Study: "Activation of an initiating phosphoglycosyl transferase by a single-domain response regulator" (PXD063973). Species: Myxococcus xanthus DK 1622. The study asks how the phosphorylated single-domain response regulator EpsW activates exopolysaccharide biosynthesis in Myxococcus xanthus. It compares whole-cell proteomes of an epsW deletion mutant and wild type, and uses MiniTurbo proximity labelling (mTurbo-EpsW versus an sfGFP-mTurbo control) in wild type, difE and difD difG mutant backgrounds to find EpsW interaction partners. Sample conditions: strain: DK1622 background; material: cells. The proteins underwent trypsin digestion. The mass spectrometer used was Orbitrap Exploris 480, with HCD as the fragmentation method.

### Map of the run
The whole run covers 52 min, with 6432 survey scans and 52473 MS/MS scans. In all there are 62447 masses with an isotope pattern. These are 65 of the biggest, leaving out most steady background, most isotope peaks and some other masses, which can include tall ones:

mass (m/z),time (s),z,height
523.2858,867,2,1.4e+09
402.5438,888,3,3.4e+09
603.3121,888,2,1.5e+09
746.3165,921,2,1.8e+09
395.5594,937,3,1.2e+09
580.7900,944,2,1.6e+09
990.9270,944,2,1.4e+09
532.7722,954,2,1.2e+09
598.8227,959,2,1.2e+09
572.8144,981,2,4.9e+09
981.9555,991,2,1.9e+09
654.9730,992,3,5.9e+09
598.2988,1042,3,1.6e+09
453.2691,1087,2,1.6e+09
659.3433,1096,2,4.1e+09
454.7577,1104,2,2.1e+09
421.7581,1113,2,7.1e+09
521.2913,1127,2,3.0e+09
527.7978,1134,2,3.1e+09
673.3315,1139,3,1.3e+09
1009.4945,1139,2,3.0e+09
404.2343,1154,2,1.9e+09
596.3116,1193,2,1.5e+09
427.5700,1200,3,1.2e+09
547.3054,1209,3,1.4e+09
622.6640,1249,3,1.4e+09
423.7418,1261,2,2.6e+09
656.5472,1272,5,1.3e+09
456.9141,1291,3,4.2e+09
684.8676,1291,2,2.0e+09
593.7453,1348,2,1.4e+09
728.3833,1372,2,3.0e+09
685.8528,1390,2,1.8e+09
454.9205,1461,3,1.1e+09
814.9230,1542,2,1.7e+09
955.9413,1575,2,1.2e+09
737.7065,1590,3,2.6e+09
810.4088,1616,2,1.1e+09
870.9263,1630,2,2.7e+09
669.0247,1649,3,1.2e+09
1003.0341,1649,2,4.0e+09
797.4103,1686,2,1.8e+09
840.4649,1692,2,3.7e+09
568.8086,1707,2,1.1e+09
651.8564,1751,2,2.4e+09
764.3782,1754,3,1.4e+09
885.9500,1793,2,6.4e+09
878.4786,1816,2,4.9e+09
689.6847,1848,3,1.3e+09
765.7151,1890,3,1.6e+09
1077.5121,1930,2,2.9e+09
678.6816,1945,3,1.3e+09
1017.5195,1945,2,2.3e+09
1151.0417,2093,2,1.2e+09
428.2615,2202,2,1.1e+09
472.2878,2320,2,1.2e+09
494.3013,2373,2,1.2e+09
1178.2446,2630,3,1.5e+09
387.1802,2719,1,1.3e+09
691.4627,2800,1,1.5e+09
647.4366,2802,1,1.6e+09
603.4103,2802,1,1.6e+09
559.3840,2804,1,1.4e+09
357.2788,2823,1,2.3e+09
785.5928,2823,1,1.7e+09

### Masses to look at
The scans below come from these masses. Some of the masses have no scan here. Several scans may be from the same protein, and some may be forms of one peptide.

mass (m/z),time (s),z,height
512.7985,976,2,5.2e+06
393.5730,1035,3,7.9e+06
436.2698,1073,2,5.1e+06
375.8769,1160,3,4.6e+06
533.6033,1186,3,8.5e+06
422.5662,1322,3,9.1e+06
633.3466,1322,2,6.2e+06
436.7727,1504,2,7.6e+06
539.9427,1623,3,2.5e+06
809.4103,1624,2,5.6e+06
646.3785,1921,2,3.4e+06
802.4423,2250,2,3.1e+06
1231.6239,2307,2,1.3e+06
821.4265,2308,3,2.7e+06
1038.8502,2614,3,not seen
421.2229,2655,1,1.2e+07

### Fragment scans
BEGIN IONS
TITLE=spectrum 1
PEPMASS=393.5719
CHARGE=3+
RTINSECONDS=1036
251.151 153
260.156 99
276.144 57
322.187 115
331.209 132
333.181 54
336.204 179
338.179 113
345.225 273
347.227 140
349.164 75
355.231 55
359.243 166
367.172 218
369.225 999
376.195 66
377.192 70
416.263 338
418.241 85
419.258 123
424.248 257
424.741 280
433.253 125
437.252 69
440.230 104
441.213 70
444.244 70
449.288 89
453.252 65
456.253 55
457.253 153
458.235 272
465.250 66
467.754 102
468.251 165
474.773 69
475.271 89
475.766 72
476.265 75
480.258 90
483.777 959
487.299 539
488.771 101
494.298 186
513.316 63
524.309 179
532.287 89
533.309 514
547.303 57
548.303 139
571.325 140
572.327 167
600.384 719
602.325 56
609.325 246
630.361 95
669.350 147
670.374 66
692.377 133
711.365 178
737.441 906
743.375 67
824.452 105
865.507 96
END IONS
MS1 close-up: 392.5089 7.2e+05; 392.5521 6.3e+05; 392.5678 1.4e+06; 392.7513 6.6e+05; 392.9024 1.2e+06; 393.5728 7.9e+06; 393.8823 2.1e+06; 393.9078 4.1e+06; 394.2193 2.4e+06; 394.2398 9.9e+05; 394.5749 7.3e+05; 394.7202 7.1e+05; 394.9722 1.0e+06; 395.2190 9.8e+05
Annotated peaks: 251.151 = internal HL | 349.164 = internal TQH-H2O | 355.231 = internal LQL | 359.243 = y3 | 367.172 = internal TQH | 369.225 = y6 2+ | 424.741 = y7-NH3 2+ | 433.253 = y7 2+ | 474.773 = y8-H2O 2+ | 480.258 = internal TQHL | 483.777 = y8 2+ | 487.299 = y4 | 524.309 = y9-H2O 2+ | 533.309 = y9 2+ | 600.384 = y5 | 737.441 = y6 | 865.507 = y7
What it could be: {"LVTQHLQLAR": "almost certain"}
Likely also present: VHVLQDAALGR [z=3] - 336.204 = b3 | 345.225 = y3 | 416.263 = y4 | 449.288 = b4 | 602.325 = y6 | 692.377 = b6

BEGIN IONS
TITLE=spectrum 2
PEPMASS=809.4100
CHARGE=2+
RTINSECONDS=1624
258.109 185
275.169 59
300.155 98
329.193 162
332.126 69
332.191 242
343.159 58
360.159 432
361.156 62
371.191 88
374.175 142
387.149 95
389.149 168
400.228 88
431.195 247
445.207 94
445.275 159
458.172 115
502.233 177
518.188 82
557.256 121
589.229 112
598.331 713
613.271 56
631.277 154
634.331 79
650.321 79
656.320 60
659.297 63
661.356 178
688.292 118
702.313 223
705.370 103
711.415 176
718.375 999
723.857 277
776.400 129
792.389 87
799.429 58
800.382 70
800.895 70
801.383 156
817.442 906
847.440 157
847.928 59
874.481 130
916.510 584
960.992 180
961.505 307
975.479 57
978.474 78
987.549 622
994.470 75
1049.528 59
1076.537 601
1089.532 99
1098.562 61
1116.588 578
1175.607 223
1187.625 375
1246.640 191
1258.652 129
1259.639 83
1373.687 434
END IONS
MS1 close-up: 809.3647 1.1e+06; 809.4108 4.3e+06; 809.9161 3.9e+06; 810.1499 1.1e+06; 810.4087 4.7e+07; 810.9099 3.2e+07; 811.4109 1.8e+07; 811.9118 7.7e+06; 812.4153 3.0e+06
Annotated peaks: 258.109 = internal DAA | 275.169 = y3 | 300.155 = internal IDA | 332.191 = y4 | 343.159 = internal AAEA | 360.159 = b3 | 371.191 = internal IDAA | 387.149 = internal DAAE | 431.195 = b4 | 445.275 = y5 | 502.233 = b5 | 613.271 = b6-H2O | 631.277 = b6 | 661.356 = y7 | 702.313 = b7 | 718.375 = y8 | 799.429 = y9-H2O | 800.895 = precursor-NH3 2+ | 801.383 = b8 | 817.442 = y9 | 916.510 = y10 | 987.549 = y11 | 1116.588 = y12 | 1187.625 = y13 | 1258.652 = y14 | 1373.687 = y15
What it could be: {"MIDAAEAVVGSEIGGAK": "almost certain"}
Likely also present: LMEAVDSYIPTPQR [z=2] - 374.175 = b3 | 400.228 = y3 | 598.331 = y5 | 711.415 = y6 | 874.481 = y7 | 961.505 = y8 | 1076.537 = y9 | 1175.607 = y10 | 1246.640 = y11

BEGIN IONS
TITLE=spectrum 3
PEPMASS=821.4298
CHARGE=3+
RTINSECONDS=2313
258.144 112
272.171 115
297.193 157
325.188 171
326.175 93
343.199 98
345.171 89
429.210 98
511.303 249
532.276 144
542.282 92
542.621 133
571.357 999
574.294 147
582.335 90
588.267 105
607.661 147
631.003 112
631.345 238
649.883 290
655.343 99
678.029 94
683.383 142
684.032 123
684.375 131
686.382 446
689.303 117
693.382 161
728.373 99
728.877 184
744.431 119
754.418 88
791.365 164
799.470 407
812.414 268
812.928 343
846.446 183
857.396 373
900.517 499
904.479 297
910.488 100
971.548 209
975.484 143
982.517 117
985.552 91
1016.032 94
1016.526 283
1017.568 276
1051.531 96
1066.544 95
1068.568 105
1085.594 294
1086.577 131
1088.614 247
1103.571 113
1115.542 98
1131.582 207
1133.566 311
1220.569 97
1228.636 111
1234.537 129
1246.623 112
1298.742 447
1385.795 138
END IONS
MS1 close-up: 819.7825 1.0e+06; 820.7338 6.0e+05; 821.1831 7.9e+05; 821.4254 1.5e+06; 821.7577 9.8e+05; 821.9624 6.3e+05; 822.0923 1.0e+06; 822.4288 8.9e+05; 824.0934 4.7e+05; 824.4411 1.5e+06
Annotated peaks: 325.188 = b4-H2O | 343.199 = b4 | 571.357 = y5 | 655.343 = b7 | 686.382 = y6 | 754.418 = b8 | 799.470 = y7 | 900.517 = y8 | 904.479 = y16 2+ | 971.548 = y9 | 1051.531 = y19-H2O 2+ | 1068.568 = y10-NH3 | 1085.594 = y10 | 1115.542 = b11-H2O | 1133.566 = b11 | 1228.636 = b12-H2O | 1246.623 = b12
What it could be: {"AGTLPSQVTYDLMNATLDPTVVR": "highly likely"}

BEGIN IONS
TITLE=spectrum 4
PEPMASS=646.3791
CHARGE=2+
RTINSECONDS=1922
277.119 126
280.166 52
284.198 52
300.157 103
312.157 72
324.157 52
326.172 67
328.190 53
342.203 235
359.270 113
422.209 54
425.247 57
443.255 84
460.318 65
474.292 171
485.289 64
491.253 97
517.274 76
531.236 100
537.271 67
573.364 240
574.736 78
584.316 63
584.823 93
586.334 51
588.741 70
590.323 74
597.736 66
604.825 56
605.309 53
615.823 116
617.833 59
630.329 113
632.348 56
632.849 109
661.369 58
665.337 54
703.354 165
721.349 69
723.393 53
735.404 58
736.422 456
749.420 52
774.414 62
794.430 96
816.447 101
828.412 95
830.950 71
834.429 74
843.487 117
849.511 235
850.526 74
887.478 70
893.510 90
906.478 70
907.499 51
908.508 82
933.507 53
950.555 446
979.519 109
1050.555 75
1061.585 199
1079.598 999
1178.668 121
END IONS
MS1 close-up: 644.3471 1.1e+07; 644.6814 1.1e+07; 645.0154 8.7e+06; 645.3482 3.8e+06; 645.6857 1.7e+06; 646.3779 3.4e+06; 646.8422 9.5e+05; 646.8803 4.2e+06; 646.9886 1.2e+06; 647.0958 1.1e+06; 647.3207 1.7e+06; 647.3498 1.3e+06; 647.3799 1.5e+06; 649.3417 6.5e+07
Annotated peaks: 328.190 = internal VDL | 342.203 = b3 | 359.270 = y3 | 425.247 = b4-H2O | 443.255 = b4 | 474.292 = y4 | 491.253 = internal LYVD | 573.364 = y5 | 736.422 = y6 | 849.511 = y7 | 933.507 = b8 | 950.555 = y8 | 1061.585 = y9-H2O | 1079.598 = y9 | 1178.668 = y10
What it could be: {"LVETLYVDLVK": "almost certain"}

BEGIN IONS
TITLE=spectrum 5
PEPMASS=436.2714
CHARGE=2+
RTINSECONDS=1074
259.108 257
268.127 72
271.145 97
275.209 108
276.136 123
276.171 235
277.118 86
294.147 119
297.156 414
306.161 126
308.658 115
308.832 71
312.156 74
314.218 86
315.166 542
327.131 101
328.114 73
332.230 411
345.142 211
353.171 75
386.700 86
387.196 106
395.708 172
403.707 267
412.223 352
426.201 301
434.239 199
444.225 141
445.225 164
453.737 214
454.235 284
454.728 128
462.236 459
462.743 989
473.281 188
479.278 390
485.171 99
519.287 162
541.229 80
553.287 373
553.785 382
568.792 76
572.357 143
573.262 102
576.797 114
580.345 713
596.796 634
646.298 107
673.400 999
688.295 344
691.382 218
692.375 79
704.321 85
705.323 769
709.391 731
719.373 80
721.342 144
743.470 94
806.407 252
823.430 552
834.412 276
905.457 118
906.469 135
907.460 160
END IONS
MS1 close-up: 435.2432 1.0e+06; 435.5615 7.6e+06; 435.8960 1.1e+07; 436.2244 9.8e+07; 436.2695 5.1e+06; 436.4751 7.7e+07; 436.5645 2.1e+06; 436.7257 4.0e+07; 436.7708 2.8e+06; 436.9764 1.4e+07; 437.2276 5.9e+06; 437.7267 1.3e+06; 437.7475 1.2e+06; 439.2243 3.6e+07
Annotated peaks: 473.281 = y4 | 572.357 = y5 | 673.400 = y6
What it could be: {"VVTVNIAR": "highly likely"}
Likely also present: GKEFQDITNETFKGK [z=4] - 315.166 = b3 | 332.230 = y3 | 462.236 = b4 | 580.345 = y5 | 705.323 = b6 | 709.391 = y6 | 823.430 = y7

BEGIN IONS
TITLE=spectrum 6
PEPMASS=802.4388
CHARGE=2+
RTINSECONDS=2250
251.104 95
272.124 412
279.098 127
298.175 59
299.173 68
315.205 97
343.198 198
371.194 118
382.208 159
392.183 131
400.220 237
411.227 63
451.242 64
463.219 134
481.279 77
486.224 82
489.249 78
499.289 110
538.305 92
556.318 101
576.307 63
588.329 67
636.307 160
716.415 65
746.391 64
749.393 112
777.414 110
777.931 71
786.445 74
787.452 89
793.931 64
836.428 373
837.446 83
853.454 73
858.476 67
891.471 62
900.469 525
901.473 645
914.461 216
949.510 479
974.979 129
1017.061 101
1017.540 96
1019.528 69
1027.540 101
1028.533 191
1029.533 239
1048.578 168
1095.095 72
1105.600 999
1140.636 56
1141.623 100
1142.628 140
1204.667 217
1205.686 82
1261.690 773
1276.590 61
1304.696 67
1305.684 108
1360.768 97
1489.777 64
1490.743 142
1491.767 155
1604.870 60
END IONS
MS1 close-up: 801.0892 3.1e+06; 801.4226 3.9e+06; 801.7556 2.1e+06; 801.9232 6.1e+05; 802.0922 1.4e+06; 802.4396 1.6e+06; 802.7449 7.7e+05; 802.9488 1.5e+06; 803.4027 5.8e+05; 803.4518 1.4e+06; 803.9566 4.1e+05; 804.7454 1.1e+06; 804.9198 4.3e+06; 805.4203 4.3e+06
Annotated peaks: 299.173 = internal AAVG | 315.205 = a4 | 343.198 = b4 | 382.208 = b5-H2O | 400.220 = b5 | 481.279 = b6-H2O | 489.249 = y4 | 499.289 = b6 | 538.305 = b7-H2O | 636.307 = y5 | 749.393 = y6 | 793.931 = precursor-NH3 2+ | 836.428 = y7 | 949.510 = y8 | 1048.578 = y9 | 1105.600 = y10 | 1204.667 = y11 | 1261.690 = y12 | 1360.768 = y13
What it could be: {"TAAVGVGVLSLFNEAR": "highly likely"}
Likely also present: DVGVDVLTLGQYLQPSQYHLR [z=3] - 272.124 = b3 | 371.194 = b4 | 486.224 = b5 | 588.329 = y4 | 900.469 = y7 | 1028.533 = y8

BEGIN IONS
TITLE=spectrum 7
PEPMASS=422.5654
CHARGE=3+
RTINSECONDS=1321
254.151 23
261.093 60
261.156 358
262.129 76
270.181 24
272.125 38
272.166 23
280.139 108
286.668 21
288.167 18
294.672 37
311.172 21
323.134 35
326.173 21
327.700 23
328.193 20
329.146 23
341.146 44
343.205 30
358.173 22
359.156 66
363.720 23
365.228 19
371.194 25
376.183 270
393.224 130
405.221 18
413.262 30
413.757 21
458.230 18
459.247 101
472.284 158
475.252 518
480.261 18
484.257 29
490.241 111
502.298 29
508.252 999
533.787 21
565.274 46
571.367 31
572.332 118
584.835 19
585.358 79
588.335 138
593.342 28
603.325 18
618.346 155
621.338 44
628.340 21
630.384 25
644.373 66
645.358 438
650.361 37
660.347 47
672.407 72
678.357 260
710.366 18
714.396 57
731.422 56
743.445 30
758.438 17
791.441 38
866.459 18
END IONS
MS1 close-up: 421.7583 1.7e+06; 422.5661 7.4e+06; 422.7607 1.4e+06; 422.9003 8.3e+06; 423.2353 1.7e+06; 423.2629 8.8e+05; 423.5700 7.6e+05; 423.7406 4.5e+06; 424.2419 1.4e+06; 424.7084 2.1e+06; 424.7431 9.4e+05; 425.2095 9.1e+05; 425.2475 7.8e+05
Annotated peaks: 261.156 = y2 | 262.129 = b3-H2O | 270.181 = internal GLV | 280.139 = b3 | 294.672 = y5 2+ | 311.172 = b6 2+ | 329.146 = internal VDN | 358.173 = y3-H2O | 359.156 = y3-NH3 | 365.228 = a4 | 371.194 = internal AALD | 376.183 = y3 | 393.224 = b4 | 458.230 = y4-NH3 | 475.252 = y4 | 490.241 = b5-H2O | 508.252 = b5 | 588.335 = y5 | 593.342 = a6 | 603.325 = b6-H2O | 621.338 = b6 | 645.358 = y6 | 650.361 = a7 | 660.347 = b7-H2O | 678.357 = b7 | 758.438 = y7 | 791.441 = b8
What it could be: {"HAALDIGLVDNK": "almost certain"}

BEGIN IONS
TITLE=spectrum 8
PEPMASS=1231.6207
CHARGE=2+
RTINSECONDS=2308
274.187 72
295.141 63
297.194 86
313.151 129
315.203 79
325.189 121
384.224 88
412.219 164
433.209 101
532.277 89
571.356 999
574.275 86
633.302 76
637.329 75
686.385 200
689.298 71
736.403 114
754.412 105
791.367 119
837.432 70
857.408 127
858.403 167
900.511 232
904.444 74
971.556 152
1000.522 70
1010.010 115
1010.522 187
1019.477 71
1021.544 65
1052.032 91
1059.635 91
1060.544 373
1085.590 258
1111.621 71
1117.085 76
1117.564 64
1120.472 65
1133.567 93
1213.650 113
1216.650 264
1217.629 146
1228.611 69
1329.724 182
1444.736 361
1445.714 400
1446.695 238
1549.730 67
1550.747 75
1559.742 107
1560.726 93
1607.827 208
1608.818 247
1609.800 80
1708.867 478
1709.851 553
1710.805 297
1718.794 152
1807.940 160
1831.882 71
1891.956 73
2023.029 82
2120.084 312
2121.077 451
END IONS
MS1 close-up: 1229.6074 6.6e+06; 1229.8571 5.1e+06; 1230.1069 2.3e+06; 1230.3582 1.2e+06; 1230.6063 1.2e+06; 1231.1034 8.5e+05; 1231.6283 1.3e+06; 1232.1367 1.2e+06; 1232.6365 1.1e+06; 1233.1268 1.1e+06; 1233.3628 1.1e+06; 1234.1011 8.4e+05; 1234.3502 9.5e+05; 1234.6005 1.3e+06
The same neutral mass as scan 3, at another charge and at about the same time. The peaks in common include that scan's b8, b11, y5, y6, y8, y9 and y10.
Annotated peaks: 274.187 = y2 | 295.141 = internal PSQ-H2O | 313.151 = internal PSQ | 325.189 = b4-H2O | 412.219 = internal PSQV | 571.356 = y5 | 637.329 = b7-H2O | 686.385 = y6 | 736.403 = b8-H2O | 754.412 = b8 | 837.432 = b9-H2O | 900.511 = y8 | 971.556 = y9 | 1000.522 = b10-H2O | 1052.032 = y19-NH3 2+ | 1060.544 = y19 2+ | 1085.590 = y10 | 1117.085 = y20 2+ | 1133.567 = b11 | 1216.650 = y11 | 1228.611 = b12-H2O | 1329.724 = y12 | 1444.736 = y13 | 1607.827 = y14 | 1608.818 = y14 isotope | 1708.867 = y15 | 1807.940 = y16 | 2023.029 = y18 | 2120.084 = y19 | 2121.077 = y19 isotope
What it could be: {"AGTLPSQVTYDLMNATLDPTVVR": "highly likely"}

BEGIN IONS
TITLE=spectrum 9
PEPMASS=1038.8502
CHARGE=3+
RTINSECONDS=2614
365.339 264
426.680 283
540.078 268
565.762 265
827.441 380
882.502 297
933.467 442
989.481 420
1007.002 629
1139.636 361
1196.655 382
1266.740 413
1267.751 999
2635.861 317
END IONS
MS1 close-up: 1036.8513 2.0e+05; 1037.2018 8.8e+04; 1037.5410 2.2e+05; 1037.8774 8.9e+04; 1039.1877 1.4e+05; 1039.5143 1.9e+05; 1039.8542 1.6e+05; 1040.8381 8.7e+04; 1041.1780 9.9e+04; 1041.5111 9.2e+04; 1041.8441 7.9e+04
Annotated peaks: 827.441 = y17 2+ | 882.502 = y8 | 933.467 = y19 2+ | 1007.002 = y20 2+ | 1139.636 = y11 | 1196.655 = y12
What it could be: {"IGGDVDDAFVLFPDPMGATGGSLSTAISLYK": "about even"}

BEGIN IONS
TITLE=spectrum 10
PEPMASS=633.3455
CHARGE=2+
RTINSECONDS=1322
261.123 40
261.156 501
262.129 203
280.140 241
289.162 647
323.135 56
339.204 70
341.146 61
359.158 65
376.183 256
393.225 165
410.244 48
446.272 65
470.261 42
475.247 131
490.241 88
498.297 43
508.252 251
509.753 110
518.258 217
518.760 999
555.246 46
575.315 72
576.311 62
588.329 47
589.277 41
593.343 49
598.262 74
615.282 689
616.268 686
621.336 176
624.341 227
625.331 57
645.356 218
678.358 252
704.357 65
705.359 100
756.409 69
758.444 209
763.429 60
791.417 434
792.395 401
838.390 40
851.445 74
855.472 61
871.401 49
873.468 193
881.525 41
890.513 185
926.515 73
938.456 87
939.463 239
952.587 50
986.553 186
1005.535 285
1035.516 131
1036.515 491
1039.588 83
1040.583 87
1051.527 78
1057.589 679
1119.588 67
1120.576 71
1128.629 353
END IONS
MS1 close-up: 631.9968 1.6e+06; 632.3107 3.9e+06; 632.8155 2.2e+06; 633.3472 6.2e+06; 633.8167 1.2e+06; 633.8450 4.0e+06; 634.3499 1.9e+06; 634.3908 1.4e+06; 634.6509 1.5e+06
The same neutral mass as scan 7, at another charge and at about the same time. Recurring here: that scan's b6, b7, y2, y3, y4, y5, y6 and y7.
Annotated peaks: 261.156 = y2 | 262.129 = b3-H2O | 280.140 = b3 | 359.158 = y3-NH3 | 376.183 = y3 | 393.225 = b4 | 475.247 = y4 | 490.241 = b5-H2O | 508.252 = b5 | 588.329 = y5 | 593.343 = a6 | 621.336 = b6 | 624.341 = precursor-H2O 2+ | 645.356 = y6 | 678.358 = b7 | 758.444 = y7 | 873.468 = y8 | 890.513 = b9 | 986.553 = y9 | 1005.535 = b10 | 1039.588 = y10-H2O | 1040.583 = y10-H2O isotope | 1057.589 = y10 | 1119.588 = b11 | 1128.629 = y11
What it could be: {"HAALDIGLVDNK": "almost certain"}
Likely also present: VEPFSEETLGR [z=2] - 446.272 = y4 | 575.315 = y5 | 704.357 = y6 | 938.456 = y8 | 1035.516 = y9

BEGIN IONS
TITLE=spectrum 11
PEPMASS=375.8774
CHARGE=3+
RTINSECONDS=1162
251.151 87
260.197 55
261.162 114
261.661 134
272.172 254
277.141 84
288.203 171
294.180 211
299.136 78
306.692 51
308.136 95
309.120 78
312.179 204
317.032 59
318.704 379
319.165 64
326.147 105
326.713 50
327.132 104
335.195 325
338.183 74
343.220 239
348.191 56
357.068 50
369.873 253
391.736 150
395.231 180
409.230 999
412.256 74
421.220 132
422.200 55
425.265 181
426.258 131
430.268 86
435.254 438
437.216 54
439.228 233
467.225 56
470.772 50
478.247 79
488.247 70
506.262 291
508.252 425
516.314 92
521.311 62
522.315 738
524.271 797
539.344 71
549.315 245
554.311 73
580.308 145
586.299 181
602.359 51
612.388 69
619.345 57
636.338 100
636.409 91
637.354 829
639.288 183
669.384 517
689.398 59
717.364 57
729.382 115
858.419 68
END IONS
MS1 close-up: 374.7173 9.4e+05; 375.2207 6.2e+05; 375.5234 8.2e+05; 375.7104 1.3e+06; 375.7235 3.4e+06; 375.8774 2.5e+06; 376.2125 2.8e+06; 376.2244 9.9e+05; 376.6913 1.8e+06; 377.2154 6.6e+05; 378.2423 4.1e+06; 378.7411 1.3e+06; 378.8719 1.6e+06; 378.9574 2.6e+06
Annotated peaks: 261.661 = y4 2+ | 272.172 = y2 | 326.147 = b4-H2O | 327.132 = b4-NH3 | 335.195 = y5 2+ | 348.191 = internal SLF | 369.873 = precursor-H2O 3+ | 391.736 = y6 2+ | 409.230 = y3 | 435.254 = y7 2+ | 439.228 = b5-H2O | 470.772 = y8 2+ | 522.315 = y4 | 586.299 = b6-H2O | 669.384 = y5
What it could be: {"QGASLFIHRP": "almost certain"}

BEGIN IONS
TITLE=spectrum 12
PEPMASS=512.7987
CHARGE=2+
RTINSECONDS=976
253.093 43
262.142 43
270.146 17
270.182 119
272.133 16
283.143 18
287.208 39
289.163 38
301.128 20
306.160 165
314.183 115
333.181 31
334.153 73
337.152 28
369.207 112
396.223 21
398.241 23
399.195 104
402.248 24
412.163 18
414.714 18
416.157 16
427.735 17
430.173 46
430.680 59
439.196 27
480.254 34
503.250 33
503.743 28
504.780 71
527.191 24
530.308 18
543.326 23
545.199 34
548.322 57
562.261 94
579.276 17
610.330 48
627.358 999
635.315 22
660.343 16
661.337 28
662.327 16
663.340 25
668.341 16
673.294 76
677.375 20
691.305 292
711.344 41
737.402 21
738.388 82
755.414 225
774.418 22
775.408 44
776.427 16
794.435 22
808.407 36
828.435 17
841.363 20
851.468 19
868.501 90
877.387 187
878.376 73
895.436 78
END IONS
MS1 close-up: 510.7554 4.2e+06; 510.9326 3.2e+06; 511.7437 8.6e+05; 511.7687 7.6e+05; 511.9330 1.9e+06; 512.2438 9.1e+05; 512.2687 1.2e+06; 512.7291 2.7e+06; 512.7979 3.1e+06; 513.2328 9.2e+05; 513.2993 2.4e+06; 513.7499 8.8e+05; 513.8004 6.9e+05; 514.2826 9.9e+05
Annotated peaks: 270.182 = b3 | 272.133 = y2-NH3 | 289.163 = y2 | 314.183 = y5 2+ | 398.241 = b4 | 402.248 = y3 | 530.308 = y4 | 610.330 = y5-NH3 | 627.358 = y5 | 738.388 = y6-NH3 | 755.414 = y6 | 851.468 = y7-NH3 | 868.501 = y7
What it could be: {"GVIQPQINR": "almost certain"}

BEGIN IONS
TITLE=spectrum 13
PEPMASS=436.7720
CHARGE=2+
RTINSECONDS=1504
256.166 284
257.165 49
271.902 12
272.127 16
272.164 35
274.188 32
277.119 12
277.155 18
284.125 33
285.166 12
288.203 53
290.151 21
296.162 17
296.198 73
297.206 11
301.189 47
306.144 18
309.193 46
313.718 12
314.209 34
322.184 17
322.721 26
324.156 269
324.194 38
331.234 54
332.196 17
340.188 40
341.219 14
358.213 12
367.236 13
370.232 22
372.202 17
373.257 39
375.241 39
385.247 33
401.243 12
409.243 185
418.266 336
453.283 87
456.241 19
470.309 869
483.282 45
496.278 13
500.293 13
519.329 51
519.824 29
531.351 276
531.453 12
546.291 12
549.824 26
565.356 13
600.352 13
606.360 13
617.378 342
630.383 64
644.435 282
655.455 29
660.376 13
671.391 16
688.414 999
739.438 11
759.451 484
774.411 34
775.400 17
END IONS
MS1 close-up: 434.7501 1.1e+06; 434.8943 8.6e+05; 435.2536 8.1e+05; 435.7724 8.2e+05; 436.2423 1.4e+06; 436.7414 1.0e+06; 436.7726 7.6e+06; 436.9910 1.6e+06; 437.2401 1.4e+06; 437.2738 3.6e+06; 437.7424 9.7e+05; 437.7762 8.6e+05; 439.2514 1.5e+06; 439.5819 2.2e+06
Annotated peaks: 256.166 = b3 | 257.165 = y2-NH3 | 274.188 = y2 | 290.151 = internal AAF | 296.198 = internal PVV | 309.193 = y5 2+ | 373.257 = y3 | 453.283 = y4-NH3 | 470.309 = y4 | 600.352 = y5-NH3 | 617.378 = y5 | 671.391 = y6-NH3 | 688.414 = y6 | 759.451 = y7
What it could be: {"LAAFPVVR": "almost certain"}

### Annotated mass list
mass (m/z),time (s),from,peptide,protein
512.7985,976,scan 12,GVIQPQINR,Phosphoribosyltransferase domain-containing protein (Q1D298)
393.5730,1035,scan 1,LVTQHLQLAR,Conserved domain protein (Q1D8U0)
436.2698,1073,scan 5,VVTVNIAR,Phosphoribosyltransferase domain-containing protein (Q1D298)
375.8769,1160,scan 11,QGASLFIHRP,"Iron-sulfur cluster-binding protein, Rieske family (Q1CY29)"
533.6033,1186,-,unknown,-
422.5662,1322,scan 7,HAALDIGLVDNK,DUF3052 domain-containing protein (Q1D0P5)
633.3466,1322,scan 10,HAALDIGLVDNK,DUF3052 domain-containing protein (Q1D0P5)
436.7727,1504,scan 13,LAAFPVVR,"Iron-sulfur cluster-binding protein, Rieske family (Q1CY29)"
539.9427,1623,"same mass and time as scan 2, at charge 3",MIDAAEAVVGSEIGGAK,Phosphoribosyltransferase domain-containing protein (Q1D298)
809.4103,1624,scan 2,MIDAAEAVVGSEIGGAK,Phosphoribosyltransferase domain-containing protein (Q1D298)
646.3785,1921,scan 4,LVETLYVDLVK,Phosphoribosyltransferase domain-containing protein (Q1D298)
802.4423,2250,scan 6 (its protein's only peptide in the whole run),TAAVGVGVLSLFNEAR,Uncharacterized protein (Q1DB13) (rests on one peptide)
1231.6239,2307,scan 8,AGTLPSQVTYDLMNATLDPTVVR,Phosphoribosyltransferase domain-containing protein (Q1D298)
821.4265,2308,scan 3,AGTLPSQVTYDLMNATLDPTVVR,Phosphoribosyltransferase domain-containing protein (Q1D298)
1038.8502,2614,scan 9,IGGDVDDAFVLFPDPMGATGGSLSTAISLYK (uncertain),"Phosphoribosyltransferase domain-containing protein (Q1D298), if the peptide is right"
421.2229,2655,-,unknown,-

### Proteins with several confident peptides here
- Scans 2, 3, 4, 5, 8 and 12: 5 peptides of Phosphoribosyltransferase domain-containing protein (MXAN_5071, Q1D298). These scans cover residues 43-62, 100-130 and 139-155 of its 271 residues. Scan 9 may belong here too.
- Scans 11 and 13: 2 peptides of Iron-sulfur cluster-binding protein, Rieske family (MXAN_6572, Q1CY29). These scans cover residues 145-162 of its 163 residues.